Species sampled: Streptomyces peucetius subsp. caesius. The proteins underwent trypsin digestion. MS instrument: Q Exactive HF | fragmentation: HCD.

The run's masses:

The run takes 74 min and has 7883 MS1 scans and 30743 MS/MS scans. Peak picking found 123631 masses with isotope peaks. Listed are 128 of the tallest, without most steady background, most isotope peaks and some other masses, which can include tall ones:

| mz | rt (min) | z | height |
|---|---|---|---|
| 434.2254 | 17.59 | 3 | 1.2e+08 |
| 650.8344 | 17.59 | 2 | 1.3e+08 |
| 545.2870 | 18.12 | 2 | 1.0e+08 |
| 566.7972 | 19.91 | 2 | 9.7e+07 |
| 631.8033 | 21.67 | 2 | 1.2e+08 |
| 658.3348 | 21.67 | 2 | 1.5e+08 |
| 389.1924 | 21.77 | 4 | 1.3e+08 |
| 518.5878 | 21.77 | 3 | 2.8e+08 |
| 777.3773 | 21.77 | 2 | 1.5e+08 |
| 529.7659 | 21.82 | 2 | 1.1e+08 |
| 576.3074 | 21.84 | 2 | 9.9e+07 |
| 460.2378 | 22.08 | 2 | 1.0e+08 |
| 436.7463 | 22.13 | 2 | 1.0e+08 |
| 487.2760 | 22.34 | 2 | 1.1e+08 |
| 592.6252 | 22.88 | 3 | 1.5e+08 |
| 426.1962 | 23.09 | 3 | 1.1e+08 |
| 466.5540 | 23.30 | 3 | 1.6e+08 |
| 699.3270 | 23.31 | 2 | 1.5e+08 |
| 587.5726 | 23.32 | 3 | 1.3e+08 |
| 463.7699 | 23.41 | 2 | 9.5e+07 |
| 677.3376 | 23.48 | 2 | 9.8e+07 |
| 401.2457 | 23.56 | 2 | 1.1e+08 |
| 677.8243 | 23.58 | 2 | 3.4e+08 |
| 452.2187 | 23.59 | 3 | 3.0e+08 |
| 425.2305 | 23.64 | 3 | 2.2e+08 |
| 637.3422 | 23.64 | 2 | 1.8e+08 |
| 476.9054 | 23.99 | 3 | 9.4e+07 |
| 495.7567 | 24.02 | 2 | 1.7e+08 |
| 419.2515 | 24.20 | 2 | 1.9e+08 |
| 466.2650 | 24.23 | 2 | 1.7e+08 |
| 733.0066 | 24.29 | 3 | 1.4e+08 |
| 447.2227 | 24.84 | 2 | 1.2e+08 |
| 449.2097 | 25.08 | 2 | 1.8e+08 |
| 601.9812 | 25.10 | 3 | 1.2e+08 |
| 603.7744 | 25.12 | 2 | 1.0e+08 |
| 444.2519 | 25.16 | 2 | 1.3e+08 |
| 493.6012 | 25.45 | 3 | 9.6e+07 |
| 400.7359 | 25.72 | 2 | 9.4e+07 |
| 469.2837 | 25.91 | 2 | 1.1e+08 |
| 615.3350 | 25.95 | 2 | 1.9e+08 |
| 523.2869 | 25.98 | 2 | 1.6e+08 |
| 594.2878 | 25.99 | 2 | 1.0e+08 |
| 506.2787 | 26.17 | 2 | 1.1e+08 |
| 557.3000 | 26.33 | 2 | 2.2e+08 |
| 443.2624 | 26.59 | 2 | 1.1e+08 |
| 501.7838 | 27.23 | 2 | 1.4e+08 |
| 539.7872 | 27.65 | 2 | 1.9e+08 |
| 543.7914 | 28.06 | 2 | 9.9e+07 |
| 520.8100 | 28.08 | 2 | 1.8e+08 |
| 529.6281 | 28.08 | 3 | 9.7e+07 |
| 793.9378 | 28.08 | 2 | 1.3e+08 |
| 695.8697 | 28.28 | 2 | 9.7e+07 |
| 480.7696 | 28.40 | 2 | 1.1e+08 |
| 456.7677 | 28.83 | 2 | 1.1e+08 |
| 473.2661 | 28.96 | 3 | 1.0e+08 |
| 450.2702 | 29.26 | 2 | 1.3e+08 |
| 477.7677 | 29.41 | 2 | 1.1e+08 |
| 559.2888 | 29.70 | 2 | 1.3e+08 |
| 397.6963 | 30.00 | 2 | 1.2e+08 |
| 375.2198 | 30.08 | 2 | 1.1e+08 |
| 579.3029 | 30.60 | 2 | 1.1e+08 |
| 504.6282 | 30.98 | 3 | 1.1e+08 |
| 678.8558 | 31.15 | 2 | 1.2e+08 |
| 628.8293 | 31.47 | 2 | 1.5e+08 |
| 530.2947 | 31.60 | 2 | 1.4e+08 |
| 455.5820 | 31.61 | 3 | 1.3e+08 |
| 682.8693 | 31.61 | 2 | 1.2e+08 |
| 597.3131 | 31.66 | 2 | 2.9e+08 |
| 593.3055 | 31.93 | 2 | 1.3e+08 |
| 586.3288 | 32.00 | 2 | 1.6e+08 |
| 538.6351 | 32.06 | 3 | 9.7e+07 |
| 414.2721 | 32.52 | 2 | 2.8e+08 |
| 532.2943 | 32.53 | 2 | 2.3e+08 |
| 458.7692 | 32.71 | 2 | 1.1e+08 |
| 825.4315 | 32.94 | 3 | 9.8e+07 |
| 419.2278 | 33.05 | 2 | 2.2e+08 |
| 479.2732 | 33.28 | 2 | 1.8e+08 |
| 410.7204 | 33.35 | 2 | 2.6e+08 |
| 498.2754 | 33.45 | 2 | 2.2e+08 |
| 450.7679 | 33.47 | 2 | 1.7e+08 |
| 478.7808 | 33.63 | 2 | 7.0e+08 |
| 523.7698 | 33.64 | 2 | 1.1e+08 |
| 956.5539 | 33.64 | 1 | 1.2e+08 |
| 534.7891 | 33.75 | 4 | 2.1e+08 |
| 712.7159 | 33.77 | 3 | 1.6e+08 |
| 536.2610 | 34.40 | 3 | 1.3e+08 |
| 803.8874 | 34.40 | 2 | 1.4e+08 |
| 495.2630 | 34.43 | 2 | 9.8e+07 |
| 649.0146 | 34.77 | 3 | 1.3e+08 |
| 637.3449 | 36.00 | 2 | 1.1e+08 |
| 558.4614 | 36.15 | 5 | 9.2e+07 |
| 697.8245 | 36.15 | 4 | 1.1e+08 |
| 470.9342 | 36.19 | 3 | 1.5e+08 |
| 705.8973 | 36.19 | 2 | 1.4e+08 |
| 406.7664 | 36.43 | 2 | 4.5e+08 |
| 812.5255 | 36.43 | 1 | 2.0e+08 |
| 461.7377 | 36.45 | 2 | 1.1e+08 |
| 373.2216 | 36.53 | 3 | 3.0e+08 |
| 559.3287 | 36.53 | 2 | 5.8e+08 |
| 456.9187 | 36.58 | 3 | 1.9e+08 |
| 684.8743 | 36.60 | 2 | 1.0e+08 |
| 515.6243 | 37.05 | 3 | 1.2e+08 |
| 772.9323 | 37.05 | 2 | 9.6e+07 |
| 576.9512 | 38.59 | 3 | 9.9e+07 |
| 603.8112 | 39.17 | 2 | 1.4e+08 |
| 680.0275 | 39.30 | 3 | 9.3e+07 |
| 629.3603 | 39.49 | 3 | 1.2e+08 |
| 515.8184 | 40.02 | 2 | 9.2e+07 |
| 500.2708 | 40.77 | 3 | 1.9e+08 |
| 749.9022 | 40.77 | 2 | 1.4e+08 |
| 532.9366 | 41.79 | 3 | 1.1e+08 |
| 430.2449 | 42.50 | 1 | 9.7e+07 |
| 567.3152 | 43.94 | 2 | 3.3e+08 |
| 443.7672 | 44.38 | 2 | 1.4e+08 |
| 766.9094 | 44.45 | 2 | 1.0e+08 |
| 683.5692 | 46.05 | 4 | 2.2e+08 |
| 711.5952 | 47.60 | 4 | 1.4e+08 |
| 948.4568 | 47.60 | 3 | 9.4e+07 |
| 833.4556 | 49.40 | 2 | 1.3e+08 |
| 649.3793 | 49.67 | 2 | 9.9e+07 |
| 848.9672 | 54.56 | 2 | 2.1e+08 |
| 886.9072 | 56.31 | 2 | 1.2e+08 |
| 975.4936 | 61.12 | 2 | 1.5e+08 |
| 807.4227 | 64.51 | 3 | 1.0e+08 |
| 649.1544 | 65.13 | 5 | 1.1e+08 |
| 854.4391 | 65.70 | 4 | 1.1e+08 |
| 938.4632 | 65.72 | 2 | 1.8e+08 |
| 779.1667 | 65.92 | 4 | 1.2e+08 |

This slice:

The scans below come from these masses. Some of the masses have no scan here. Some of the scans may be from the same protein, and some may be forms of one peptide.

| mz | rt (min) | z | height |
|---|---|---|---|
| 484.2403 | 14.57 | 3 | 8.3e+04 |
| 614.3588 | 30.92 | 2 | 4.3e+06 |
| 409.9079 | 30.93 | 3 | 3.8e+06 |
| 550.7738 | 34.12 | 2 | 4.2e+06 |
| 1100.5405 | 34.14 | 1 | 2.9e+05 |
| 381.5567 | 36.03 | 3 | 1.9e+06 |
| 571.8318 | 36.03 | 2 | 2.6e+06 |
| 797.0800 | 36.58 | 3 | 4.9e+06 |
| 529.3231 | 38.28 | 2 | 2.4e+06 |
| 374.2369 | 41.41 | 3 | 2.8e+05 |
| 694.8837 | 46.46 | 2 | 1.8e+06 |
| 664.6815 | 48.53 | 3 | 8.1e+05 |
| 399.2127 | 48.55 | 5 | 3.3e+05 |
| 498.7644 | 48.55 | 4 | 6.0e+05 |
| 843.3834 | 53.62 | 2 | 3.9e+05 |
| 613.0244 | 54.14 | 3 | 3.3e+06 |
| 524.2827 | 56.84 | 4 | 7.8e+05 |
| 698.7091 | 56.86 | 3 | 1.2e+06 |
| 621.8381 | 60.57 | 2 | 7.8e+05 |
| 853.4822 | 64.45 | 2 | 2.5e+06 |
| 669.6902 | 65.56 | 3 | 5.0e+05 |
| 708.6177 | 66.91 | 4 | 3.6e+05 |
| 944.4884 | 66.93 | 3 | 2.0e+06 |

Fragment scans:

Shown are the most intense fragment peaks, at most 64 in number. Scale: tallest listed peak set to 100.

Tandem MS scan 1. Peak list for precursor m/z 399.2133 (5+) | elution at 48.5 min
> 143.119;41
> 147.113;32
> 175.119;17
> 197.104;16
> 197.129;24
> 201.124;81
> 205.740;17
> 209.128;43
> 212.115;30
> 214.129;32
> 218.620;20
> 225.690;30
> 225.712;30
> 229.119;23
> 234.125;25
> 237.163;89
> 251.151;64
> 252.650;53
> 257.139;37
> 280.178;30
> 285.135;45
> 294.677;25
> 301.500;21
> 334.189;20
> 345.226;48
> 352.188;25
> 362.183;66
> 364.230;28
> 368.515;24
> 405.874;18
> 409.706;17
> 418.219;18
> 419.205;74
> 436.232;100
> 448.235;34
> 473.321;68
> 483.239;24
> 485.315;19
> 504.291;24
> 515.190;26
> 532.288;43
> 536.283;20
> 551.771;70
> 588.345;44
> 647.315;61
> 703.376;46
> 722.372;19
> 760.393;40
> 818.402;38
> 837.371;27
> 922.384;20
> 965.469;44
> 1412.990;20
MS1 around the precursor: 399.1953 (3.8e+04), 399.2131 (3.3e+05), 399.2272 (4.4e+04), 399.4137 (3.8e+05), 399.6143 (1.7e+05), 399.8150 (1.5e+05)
Match: QIHGIDLLHFDDDGRIK (prob. 99%)
Ion assignments: 147.113: y1 | 201.124: internal-ID-CO | 214.129: internal-GR | 218.620: b4++ | 229.119: internal-ID | 237.163: y4++ | 251.151: internal-IH | 257.139: internal-HF-CO | 285.135: internal-HF | 294.677: y5++ | 352.188: y6++ | 362.183: b3-NH3 | 405.874: y10+++ | 409.706: y7++ | 418.219: b4-H2O | 419.205: b4-NH3 | 436.232: b4 | 473.321: y4 | 483.239: y8++ | 515.190: internal-HFDD | 532.288: b5-NH3 | 551.771: y9++ | 588.345: y5 | 647.315: b6-NH3 | 703.376: y6 | 722.372: y12++ | 760.393: b7-NH3 | 818.402: y7 | 965.469: y8

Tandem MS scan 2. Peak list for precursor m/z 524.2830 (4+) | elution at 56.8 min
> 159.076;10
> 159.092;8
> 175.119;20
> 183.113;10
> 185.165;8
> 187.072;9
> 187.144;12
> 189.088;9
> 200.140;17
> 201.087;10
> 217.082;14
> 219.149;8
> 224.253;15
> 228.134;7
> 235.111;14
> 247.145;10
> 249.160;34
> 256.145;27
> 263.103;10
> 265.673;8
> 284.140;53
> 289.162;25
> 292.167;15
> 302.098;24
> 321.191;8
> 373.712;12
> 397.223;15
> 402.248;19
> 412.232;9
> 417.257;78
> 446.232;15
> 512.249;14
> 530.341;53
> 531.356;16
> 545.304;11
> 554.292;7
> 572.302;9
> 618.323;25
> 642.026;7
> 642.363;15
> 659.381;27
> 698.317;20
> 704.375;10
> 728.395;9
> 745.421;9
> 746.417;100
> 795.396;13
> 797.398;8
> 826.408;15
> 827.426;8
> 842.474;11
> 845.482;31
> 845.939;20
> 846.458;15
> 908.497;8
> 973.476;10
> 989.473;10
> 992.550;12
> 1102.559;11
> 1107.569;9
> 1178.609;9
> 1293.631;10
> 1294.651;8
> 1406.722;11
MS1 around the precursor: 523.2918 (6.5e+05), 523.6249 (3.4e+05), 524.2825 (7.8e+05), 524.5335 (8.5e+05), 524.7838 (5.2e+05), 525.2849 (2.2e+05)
Match: IYKPWLDADFVSELGGRK (prob. 99%)
Source protein: Argininosuccinate synthase (argG, A0ABY6IEV7)
Ion assignments: 159.076: internal-DA-CO | 159.092: Imm-W | 187.072: internal-DA | 189.088: internal-SE-CO | 217.082: internal-SE | 219.149: internal-FV-CO | 228.134: internal-LGG | 247.145: internal-FV | 249.160: a2 | 256.145: internal-PW-CO | 263.103: internal-DF | 265.673: y5++ | 284.140: internal-PW | 292.167: internal-YK | 302.098: internal-DAD | 321.191: y6-H2O++ | 373.712: y7++ | 397.223: internal-PWL | 412.232: internal-KPW | 417.257: y4 | 512.249: internal-PWLD | 530.341: y5 | 554.292: y10++ | 642.363: y6-NH3 | 659.381: y6 | 698.317: internal-PWLDAD | 728.395: y7-H2O | 746.417: y7 | 845.482: y8 | 992.550: y9 | 1102.559: b9 | 1107.569: y10 | 1178.609: y11 | 1293.631: y12 | 1406.722: y13

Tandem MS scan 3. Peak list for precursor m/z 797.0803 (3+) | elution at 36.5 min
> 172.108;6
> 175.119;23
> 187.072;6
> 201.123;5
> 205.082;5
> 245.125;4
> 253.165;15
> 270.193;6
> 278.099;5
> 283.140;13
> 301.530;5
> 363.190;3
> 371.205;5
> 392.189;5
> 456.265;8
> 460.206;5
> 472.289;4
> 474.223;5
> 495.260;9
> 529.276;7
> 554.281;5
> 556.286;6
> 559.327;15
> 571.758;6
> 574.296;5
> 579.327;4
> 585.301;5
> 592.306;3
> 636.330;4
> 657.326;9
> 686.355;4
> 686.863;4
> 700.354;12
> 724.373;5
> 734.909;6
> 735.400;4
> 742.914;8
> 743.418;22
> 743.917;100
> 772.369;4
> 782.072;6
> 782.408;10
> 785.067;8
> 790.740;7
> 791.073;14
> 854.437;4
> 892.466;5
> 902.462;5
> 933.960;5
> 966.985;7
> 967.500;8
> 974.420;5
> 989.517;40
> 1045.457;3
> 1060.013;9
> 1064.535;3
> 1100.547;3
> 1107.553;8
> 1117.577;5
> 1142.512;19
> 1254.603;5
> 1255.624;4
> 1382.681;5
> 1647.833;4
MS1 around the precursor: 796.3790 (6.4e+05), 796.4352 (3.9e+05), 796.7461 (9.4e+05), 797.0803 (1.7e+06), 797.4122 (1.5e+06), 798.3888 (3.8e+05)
Match: unknown

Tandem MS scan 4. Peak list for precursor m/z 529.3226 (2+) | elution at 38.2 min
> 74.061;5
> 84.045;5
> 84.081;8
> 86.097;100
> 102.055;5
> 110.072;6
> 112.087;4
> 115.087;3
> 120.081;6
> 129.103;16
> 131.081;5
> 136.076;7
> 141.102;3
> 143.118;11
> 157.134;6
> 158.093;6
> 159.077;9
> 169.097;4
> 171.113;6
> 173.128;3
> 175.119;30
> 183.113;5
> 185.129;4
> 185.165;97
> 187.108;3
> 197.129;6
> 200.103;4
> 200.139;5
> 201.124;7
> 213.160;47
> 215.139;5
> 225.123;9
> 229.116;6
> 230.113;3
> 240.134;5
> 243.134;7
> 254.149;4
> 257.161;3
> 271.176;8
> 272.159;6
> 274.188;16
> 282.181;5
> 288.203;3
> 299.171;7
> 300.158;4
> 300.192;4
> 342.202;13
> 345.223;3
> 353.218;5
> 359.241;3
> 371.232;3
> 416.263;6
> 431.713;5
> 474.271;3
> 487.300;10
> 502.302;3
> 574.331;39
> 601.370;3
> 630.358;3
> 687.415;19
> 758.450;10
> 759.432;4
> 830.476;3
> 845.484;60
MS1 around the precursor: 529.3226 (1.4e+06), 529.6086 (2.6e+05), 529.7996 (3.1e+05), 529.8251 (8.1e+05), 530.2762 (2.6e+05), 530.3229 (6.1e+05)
Match: LVSALSAAAVR (prob. 99%)
Source protein: Pyridoxal phosphate homeostasis protein (OGH68_09075, A0ABY6I3R0)
Ion assignments: 86.097: Imm-L/I | 112.087: Imm-R-NH3 | 131.081: internal-SA-CO | 143.118: internal-AV-CO | 157.134: internal-AL-CO | 158.093: y1-NH3 | 159.077: internal-SA | 169.097: internal-VS-H2O | 171.113: internal-AV | 173.128: internal-LS-CO | 175.119: y1 | 183.113: internal-LS-H2O | 185.129: internal-AL | 185.165: a2 | 187.108: internal-VS | 201.124: internal-LS | 213.160: b2 | 230.113: internal-SAA | 254.149: internal-SAL-H2O | 257.161: y2-NH3 | 272.159: internal-SAL | 274.188: y2 | 282.181: b3-H2O | 300.192: b3 | 345.223: y3 | 353.218: b4-H2O | 371.232: b4 | 416.263: y4 | 487.300: y5 | 574.331: y6 | 687.415: y7 | 758.450: y8 | 845.484: y9

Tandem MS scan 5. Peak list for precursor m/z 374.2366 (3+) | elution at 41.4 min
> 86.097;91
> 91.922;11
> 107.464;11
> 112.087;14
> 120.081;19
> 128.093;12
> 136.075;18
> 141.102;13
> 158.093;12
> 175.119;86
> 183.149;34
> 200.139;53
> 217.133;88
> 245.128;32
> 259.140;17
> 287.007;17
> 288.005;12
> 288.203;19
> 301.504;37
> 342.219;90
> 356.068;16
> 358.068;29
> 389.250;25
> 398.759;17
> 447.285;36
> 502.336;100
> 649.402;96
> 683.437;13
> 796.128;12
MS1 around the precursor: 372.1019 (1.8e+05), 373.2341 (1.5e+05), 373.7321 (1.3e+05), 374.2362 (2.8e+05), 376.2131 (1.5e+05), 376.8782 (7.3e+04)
Match: NLPLPAALRR (prob. 80%)
Ion assignments: 86.097: Imm-L/I | 112.087: Imm-R-NH3 | 158.093: y1-NH3 | 175.119: y1 | 200.139: a2 | 342.219: y6++ | 398.759: y7++ | 447.285: y8++ | 683.437: y6

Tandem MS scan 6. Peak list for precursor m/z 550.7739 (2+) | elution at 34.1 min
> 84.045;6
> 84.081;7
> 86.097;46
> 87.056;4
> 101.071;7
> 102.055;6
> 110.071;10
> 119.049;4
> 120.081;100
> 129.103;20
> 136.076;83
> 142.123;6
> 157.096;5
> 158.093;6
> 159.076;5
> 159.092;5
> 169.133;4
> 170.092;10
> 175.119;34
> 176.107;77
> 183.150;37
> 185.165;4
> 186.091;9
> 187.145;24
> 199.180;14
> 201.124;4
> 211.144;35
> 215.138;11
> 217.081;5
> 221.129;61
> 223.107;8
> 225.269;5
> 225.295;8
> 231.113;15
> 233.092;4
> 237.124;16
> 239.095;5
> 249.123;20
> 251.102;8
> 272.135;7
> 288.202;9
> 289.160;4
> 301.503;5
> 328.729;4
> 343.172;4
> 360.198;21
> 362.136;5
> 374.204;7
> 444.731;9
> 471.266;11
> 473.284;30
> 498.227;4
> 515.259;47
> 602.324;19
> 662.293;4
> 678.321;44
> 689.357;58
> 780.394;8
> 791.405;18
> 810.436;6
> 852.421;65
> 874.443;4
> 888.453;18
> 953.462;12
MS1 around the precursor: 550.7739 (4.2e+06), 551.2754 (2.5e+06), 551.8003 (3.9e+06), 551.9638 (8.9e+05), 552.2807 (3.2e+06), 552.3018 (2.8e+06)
Match: FTYSEIANR (prob. 99%)
Source protein: Protein-export membrane protein SecF (secF, A0ABY6I2W2)
Ion assignments: 84.045: Imm-E-H2O | 86.097: Imm-L/I | 87.056: Imm-N | 102.055: Imm-E | 120.081: Imm-F | 136.076: Imm-Y | 158.093: y1-NH3 | 175.119: y1 | 217.081: internal-SE | 221.129: a2 | 223.107: internal-YS-CO | 231.113: b2-H2O | 233.092: internal-YS-H2O | 249.123: b2 | 251.102: internal-YS | 272.135: y2-NH3 | 289.160: y2 | 343.172: y3-NH3 | 360.198: y3 | 473.284: y4 | 602.324: y5 | 689.357: y6 | 852.421: y7 | 953.462: y8

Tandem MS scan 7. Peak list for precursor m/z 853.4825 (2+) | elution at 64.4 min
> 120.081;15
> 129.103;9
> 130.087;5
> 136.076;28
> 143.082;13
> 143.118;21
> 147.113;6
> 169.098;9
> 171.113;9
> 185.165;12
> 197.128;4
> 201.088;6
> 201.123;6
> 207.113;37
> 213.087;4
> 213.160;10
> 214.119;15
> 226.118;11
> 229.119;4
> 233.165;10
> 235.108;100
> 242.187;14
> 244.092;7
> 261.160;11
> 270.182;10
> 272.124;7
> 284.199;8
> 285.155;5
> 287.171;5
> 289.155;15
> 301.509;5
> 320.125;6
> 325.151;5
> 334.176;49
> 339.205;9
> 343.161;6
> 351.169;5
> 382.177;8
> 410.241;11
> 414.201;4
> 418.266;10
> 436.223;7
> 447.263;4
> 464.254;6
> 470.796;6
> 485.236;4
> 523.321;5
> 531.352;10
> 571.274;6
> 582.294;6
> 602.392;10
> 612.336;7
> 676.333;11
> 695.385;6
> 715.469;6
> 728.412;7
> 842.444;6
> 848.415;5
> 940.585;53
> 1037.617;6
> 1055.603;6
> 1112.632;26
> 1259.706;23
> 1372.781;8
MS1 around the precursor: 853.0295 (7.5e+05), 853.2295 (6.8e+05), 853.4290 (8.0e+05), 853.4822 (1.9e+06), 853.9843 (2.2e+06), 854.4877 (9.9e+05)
Match: YAVLFGDPQLALTAVK (prob. 99%)
Ion assignments: 120.081: Imm-F | 129.103: y1-H2O | 130.087: y1-NH3 | 136.076: Imm-Y | 143.118: internal-AV-CO | 147.113: y1 | 171.113: internal-AV | 185.165: internal-VL-CO | 207.113: a2 | 213.087: internal-DP | 213.160: internal-VL | 226.118: internal-PQ | 233.165: internal-LF-CO | 235.108: b2 | 261.160: internal-LF | 284.199: internal-AVL | 320.125: internal-FGD | 334.176: b3 | 339.205: internal-PQL | 410.241: internal-PQLA | 418.266: y4 | 447.263: b4 | 470.796: y9++ | 523.321: internal-PQLAL | 531.352: y5 | 602.392: y6 | 715.469: y7 | 940.585: y9 | 1055.603: y10 | 1112.632: y11 | 1259.706: y12 | 1372.781: y13

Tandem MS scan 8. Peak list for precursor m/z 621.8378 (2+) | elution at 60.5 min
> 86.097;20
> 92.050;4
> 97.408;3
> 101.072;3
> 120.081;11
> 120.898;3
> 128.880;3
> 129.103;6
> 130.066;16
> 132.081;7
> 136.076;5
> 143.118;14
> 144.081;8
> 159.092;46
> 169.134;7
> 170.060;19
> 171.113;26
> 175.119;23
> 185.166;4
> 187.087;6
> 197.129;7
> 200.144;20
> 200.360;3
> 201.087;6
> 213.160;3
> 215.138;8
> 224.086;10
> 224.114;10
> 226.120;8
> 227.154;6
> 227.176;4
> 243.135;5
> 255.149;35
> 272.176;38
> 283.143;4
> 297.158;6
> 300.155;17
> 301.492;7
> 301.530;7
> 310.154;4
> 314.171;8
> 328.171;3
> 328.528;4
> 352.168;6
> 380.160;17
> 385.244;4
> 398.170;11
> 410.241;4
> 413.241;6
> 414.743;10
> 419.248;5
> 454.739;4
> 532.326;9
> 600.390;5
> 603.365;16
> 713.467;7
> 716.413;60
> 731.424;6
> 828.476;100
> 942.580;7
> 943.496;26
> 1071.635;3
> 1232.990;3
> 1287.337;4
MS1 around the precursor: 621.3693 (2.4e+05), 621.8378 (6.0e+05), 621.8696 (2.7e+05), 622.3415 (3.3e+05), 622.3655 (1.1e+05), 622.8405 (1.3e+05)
Match: WLDPQALMIR (prob. 99%)
Source protein: Argininosuccinate synthase (argG, A0ABY6IEV7)
Ion assignments: 86.097: Imm-L/I | 101.072: Imm-Q | 159.092: Imm-W | 175.119: y1 | 272.176: a2 | 297.158: internal-PQA | 410.241: internal-PQAL | 414.743: y7++ | 419.248: y3 | 532.326: y4 | 603.365: y5 | 731.424: y6 | 828.476: y7 | 943.496: y8
Another precursor seems to contribute: VAELLPVMTLR/2 at m/z 621.37, with 171.113: b2 | 300.155: b3 | 413.241: b4 | 716.413: y6 | 942.580: y8

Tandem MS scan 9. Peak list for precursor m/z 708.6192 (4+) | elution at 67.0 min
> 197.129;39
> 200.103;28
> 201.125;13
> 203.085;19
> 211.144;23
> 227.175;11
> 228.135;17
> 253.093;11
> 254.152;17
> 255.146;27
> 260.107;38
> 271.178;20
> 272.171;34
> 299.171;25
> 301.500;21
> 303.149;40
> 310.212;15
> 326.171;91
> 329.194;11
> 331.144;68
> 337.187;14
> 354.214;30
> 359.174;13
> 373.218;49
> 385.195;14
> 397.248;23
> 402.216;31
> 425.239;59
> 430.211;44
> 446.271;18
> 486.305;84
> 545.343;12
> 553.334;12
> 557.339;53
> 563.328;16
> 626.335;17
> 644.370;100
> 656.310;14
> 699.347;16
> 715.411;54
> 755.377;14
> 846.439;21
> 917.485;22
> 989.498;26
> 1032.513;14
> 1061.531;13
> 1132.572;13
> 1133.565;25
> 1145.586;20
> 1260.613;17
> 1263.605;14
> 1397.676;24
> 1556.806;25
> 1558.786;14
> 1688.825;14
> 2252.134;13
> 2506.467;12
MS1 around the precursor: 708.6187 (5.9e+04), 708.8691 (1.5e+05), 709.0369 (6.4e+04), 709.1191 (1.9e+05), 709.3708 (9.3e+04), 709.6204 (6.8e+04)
Match: MAGAVPVEVPLVDGVHDLDAMASAITPR (prob. 99%)
Ion assignments: 197.129: internal-VP | 200.103: internal-AGA | 203.085: b2 | 211.144: internal-PL | 228.135: internal-GAV | 253.093: internal-HD | 255.146: y2-NH3 | 260.107: b3 | 272.171: y2 | 299.171: internal-AGAV | 303.149: a4 | 310.212: internal-VPL | 326.171: internal-PVE | 331.144: b4 | 373.218: y3 | 402.216: a5 | 425.239: internal-VPVE | 430.211: b5 | 486.305: y4 | 557.339: y5 | 626.335: b7 | 644.370: y6 | 699.347: y13++ | 715.411: y7 | 755.377: b8 | 846.439: y8 | 917.485: y9 | 989.498: y19++ | 1032.513: y10 | 1145.586: y11 | 1260.613: y12 | 1397.676: y13

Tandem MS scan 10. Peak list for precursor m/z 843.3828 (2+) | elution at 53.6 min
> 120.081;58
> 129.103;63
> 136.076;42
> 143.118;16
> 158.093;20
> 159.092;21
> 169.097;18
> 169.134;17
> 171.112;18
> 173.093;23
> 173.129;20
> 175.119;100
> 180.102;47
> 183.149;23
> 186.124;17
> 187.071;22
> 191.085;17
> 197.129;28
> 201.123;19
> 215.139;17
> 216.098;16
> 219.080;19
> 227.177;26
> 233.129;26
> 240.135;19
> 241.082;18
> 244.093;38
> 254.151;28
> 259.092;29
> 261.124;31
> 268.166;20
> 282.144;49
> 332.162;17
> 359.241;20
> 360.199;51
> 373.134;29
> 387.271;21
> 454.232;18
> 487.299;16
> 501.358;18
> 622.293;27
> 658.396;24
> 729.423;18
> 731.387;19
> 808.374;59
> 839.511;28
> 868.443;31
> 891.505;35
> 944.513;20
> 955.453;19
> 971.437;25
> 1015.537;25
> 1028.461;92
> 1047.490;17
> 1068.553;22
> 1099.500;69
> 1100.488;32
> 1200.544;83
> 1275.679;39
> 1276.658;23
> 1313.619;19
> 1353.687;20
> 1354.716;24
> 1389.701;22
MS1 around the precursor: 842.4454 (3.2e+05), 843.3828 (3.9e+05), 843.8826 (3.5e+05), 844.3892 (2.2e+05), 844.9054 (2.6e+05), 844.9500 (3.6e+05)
Match: GGEELTAGYWFDNAR (prob. 99%)
Ion assignments: 120.081: Imm-F | 136.076: Imm-Y | 158.093: y1-NH3 | 159.092: Imm-W | 175.119: y1 | 216.098: a3 | 244.093: b3 | 360.199: y3 | 373.134: b4 | 622.293: y5 | 808.374: y6 | 971.437: y7 | 1028.461: y8 | 1099.500: y9 | 1200.544: y10 | 1313.619: y11

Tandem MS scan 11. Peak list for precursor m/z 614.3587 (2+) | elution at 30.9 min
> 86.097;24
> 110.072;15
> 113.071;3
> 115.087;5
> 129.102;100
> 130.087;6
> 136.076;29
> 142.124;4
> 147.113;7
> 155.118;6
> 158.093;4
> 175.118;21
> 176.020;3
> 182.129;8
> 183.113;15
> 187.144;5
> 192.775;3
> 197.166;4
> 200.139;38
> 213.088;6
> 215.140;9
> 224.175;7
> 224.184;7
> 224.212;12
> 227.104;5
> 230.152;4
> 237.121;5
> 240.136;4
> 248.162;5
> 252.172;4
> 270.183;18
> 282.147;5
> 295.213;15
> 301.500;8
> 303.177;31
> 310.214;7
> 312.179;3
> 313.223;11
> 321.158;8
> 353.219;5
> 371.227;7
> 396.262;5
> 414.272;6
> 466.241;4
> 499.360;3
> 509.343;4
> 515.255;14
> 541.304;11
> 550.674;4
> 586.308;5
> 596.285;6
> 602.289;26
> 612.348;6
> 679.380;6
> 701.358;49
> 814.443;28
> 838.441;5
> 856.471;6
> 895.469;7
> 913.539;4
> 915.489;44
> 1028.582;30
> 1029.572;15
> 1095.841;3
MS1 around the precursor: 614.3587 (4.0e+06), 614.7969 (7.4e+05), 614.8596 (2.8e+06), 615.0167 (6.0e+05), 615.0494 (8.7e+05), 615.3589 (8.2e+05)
Match: AKLTIVSPDAGR (prob. 99%)
Ion assignments: 86.097: Imm-L/I | 158.093: y1-NH3 | 175.118: y1 | 182.129: b2-H2O | 183.113: b2-NH3 | 187.144: internal-LT-CO | 200.139: b2 | 213.088: internal-PD | 215.140: internal-LT | 295.213: b3-H2O | 303.177: y3 | 313.223: b3 | 396.262: b4-H2O | 414.272: b4 | 509.343: b5-H2O | 515.255: y5 | 602.289: y6 | 701.358: y7 | 814.443: y8 | 915.489: y9 | 1028.582: y10

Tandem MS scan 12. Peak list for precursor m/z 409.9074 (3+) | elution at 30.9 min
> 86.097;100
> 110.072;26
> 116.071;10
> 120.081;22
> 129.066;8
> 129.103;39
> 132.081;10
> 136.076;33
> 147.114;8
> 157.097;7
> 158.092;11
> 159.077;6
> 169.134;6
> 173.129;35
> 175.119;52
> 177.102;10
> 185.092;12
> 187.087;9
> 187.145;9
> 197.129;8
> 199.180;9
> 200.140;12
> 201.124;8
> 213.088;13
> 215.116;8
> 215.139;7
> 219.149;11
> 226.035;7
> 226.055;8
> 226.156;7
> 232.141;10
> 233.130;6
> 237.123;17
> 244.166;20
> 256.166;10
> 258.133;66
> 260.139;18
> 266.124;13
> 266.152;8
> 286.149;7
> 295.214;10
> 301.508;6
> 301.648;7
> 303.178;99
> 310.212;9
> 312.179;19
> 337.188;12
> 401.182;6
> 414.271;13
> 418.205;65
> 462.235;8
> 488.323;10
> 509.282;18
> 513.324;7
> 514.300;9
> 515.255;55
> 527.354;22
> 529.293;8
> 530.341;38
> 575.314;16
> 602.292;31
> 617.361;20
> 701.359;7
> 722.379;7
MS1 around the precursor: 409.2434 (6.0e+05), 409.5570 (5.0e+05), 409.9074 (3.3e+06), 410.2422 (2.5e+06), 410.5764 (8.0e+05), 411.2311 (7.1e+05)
Same neutral mass as scan 11, at another charge and at about the same time. The peaks in common include that scan's b2, b4, y1, y3, y5, y6 and y7.
Match: AKLTIVSPDAGR (prob. 99%)
Ion assignments: 86.097: Imm-L/I | 129.066: internal-AG | 157.097: internal-SP-CO | 158.092: y1-NH3 | 175.119: y1 | 185.092: internal-SP | 187.145: internal-LT-CO | 197.129: internal-LT-H2O | 200.140: b2 | 213.088: internal-PD | 215.116: y2-NH3 | 215.139: internal-LT | 232.141: y2 | 258.133: y5++ | 286.149: y3-NH3 | 295.214: b3-H2O | 301.648: y6++ | 303.178: y3 | 401.182: y4-NH3 | 414.271: b4 | 418.205: y4 | 515.255: y5 | 527.354: b5 | 602.292: y6 | 701.359: y7

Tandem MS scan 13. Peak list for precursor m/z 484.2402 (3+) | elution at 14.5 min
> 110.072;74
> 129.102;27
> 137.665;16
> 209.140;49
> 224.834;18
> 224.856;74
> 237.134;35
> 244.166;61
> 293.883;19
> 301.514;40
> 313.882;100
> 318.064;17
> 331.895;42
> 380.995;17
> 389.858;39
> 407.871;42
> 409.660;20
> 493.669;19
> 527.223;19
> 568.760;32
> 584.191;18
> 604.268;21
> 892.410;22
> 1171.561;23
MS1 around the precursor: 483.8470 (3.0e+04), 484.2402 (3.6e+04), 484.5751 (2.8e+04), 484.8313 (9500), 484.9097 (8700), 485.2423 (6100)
Match: HVAENRDQDAAPK (prob. 70%)
Source protein: Pyridoxal phosphate homeostasis protein (OGH68_09075, A0ABY6I3R0), if the peptide is right
Ion assignments: 110.072: Imm-H | 129.102: y1-H2O | 209.140: a2 | 237.134: b2 | 244.166: y2 | 568.760: b10++ | 604.268: b11++

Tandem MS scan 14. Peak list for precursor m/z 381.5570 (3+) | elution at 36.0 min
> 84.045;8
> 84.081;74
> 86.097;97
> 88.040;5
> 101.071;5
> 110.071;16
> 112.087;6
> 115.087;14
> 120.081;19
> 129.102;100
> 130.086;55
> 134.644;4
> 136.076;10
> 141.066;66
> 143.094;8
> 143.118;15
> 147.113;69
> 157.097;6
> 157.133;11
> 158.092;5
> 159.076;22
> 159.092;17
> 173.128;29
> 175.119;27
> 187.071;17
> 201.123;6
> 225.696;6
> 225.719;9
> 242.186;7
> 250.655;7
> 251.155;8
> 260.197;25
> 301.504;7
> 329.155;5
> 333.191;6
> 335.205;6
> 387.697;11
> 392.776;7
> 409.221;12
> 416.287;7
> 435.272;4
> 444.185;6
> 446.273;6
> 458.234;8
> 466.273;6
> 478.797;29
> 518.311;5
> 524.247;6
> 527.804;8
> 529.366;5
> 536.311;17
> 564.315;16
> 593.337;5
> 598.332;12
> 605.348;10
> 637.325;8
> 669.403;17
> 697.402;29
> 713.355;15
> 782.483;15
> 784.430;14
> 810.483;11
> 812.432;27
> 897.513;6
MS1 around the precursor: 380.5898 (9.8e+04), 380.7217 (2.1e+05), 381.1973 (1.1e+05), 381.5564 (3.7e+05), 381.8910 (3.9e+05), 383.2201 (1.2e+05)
Match: ADGDRVLGVLK (prob. 99%)
Ion assignments: 84.081: Imm-K-NH3 | 86.097: Imm-L/I | 88.040: Imm-D | 112.087: Imm-R-NH3 | 129.102: y1-H2O | 130.086: y1-NH3 | 147.113: y1 | 159.076: a2 | 187.071: b2 | 242.186: y2-H2O | 260.197: y2 | 329.155: internal-GDR | 392.776: y7++ | 416.287: y4 | 444.185: internal-DGDR | 478.797: y9++ | 527.804: y10-NH3++ | 529.366: y5 | 536.311: y10++

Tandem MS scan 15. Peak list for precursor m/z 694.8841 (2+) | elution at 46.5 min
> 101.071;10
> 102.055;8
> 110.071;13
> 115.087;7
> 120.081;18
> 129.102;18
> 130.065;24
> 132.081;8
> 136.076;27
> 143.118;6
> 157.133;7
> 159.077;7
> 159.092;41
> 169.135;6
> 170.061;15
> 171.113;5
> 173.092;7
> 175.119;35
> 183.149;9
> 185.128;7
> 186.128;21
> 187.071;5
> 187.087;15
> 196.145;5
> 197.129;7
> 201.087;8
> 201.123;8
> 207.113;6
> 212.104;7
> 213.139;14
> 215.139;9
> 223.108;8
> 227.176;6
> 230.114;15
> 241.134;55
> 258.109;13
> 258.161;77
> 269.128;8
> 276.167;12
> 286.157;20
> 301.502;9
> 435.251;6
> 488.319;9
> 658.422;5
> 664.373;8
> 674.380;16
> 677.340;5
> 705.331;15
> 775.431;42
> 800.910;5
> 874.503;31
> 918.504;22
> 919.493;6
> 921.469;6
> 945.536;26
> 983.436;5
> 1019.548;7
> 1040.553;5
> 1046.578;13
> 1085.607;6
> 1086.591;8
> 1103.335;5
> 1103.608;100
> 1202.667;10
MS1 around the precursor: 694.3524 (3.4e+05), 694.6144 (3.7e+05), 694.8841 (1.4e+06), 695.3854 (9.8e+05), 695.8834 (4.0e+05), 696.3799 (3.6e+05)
Match: WVGTAVTGEVTLR (prob. 99%)
Source protein: Argininosuccinate synthase (argG, A0ABY6IEV7)
Ion assignments: 102.055: Imm-E | 143.118: internal-AV-CO | 159.077: internal-GT | 159.092: Imm-W | 171.113: internal-AV | 173.092: internal-TA | 175.119: y1 | 187.071: internal-GE | 197.129: internal-TL-H2O | 201.123: internal-VT | 212.104: internal-GTA-H2O | 215.139: internal-TL | 230.114: internal-GTA | 258.161: a2 | 286.157: b2 | 488.319: y4 | 674.380: y6 | 775.431: y7 | 874.503: y8 | 945.536: y9 | 1046.578: y10 | 1085.607: y11-H2O | 1086.591: y11-NH3 | 1103.608: y11 | 1202.667: y12

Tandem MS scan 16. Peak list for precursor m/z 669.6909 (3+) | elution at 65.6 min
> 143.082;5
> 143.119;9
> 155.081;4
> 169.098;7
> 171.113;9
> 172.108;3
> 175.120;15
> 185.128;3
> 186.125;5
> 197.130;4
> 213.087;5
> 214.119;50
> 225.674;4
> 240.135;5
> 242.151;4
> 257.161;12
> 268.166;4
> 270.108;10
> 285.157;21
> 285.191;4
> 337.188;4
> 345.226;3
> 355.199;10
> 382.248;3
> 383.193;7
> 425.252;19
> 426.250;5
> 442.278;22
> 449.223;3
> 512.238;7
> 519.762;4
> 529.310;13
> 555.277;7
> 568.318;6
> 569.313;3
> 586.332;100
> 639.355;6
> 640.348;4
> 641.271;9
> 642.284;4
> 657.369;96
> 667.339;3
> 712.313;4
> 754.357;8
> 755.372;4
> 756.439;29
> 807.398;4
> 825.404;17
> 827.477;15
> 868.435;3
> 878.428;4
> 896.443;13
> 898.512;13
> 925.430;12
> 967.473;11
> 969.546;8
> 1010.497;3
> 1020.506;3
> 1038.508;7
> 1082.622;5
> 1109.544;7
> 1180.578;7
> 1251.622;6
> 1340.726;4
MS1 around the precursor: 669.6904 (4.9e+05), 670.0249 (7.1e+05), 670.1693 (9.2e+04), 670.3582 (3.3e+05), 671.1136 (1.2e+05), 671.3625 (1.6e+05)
Match: GGVAPDGIEELAAAVAGSPGLR (prob. 99%)
Source protein: Pyridoxal phosphate homeostasis protein (OGH68_09075, A0ABY6I3R0)
Ion assignments: 143.082: internal-AA | 143.119: internal-VA-CO | 155.081: internal-PG | 169.098: internal-AP | 171.113: internal-VA | 175.120: y1 | 185.128: internal-LA | 186.125: a3 | 213.087: internal-PD | 214.119: b3 | 242.151: internal-AAV | 257.161: a4 | 268.166: internal-VAP | 270.108: internal-PDG | 285.157: b4 | 345.226: y3 | 355.199: internal-SPGL | 383.193: internal-VAPD | 425.252: y4-NH3 | 442.278: y4 | 512.238: internal-PDGIE | 529.310: y5 | 568.318: y6-H2O | 569.313: y6-NH3 | 586.332: y6 | 639.355: y7-H2O | 640.348: y7-NH3 | 657.369: y7 | 667.339: b8 | 756.439: y8 | 827.477: y9 | 898.512: y10 | 925.430: b10 | 969.546: y11 | 1020.506: b11-H2O | 1038.508: b11 | 1082.622: y12 | 1109.544: b12 | 1180.578: b13 | 1251.622: b14 | 1340.726: y14

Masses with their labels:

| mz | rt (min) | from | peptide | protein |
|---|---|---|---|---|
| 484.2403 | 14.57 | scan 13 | HVAENRDQDAAPK (uncertain) | Pyridoxal phosphate homeostasis protein (A0ABY6I3R0), if the peptide is right |
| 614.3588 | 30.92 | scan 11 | AKLTIVSPDAGR | - |
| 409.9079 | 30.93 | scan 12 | AKLTIVSPDAGR | - |
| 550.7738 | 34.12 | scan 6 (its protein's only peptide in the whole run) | FTYSEIANR | secF (rests on one peptide) |
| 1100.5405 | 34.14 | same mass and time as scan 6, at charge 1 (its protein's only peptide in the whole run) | FTYSEIANR | secF (rests on one peptide) |
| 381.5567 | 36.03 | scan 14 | ADGDRVLGVLK | - |
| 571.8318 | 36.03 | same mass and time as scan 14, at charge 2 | ADGDRVLGVLK | - |
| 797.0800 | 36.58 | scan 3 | unknown | - |
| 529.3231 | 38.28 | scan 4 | LVSALSAAAVR | Pyridoxal phosphate homeostasis protein (A0ABY6I3R0) |
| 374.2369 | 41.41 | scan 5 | NLPLPAALRR (uncertain) | - |
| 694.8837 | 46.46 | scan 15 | WVGTAVTGEVTLR | argG |
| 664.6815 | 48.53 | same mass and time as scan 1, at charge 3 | QIHGIDLLHFDDDGRIK | - |
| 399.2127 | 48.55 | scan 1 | QIHGIDLLHFDDDGRIK | - |
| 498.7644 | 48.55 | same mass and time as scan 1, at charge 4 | QIHGIDLLHFDDDGRIK | - |
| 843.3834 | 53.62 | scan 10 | GGEELTAGYWFDNAR | - |
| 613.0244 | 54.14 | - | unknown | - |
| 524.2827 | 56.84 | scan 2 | IYKPWLDADFVSELGGRK | argG |
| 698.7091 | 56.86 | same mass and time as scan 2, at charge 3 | IYKPWLDADFVSELGGRK | argG |
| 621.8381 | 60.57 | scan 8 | WLDPQALMIR | argG |
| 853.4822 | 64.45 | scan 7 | YAVLFGDPQLALTAVK | - |
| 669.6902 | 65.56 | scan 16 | GGVAPDGIEELAAAVAGSPGLR | Pyridoxal phosphate homeostasis protein (A0ABY6I3R0) |
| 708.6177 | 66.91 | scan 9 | MAGAVPVEVPLVDGVHDLDAMASAITPR | - |
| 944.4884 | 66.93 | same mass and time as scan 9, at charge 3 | MAGAVPVEVPLVDGVHDLDAMASAITPR | - |

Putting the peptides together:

- Scans 2, 8 and 15: 3 peptides of Argininosuccinate synthase (argG, A0ABY6IEV7). These scans cover residues 153-170, 336-345 and 351-363 of its 482 residues.
- Scans 4 and 16: 2 peptides of Pyridoxal phosphate homeostasis protein (OGH68_09075, A0ABY6I3R0). These scans cover residues 109-119 and 143-164 of its 239 residues. Scan 13 may belong here too.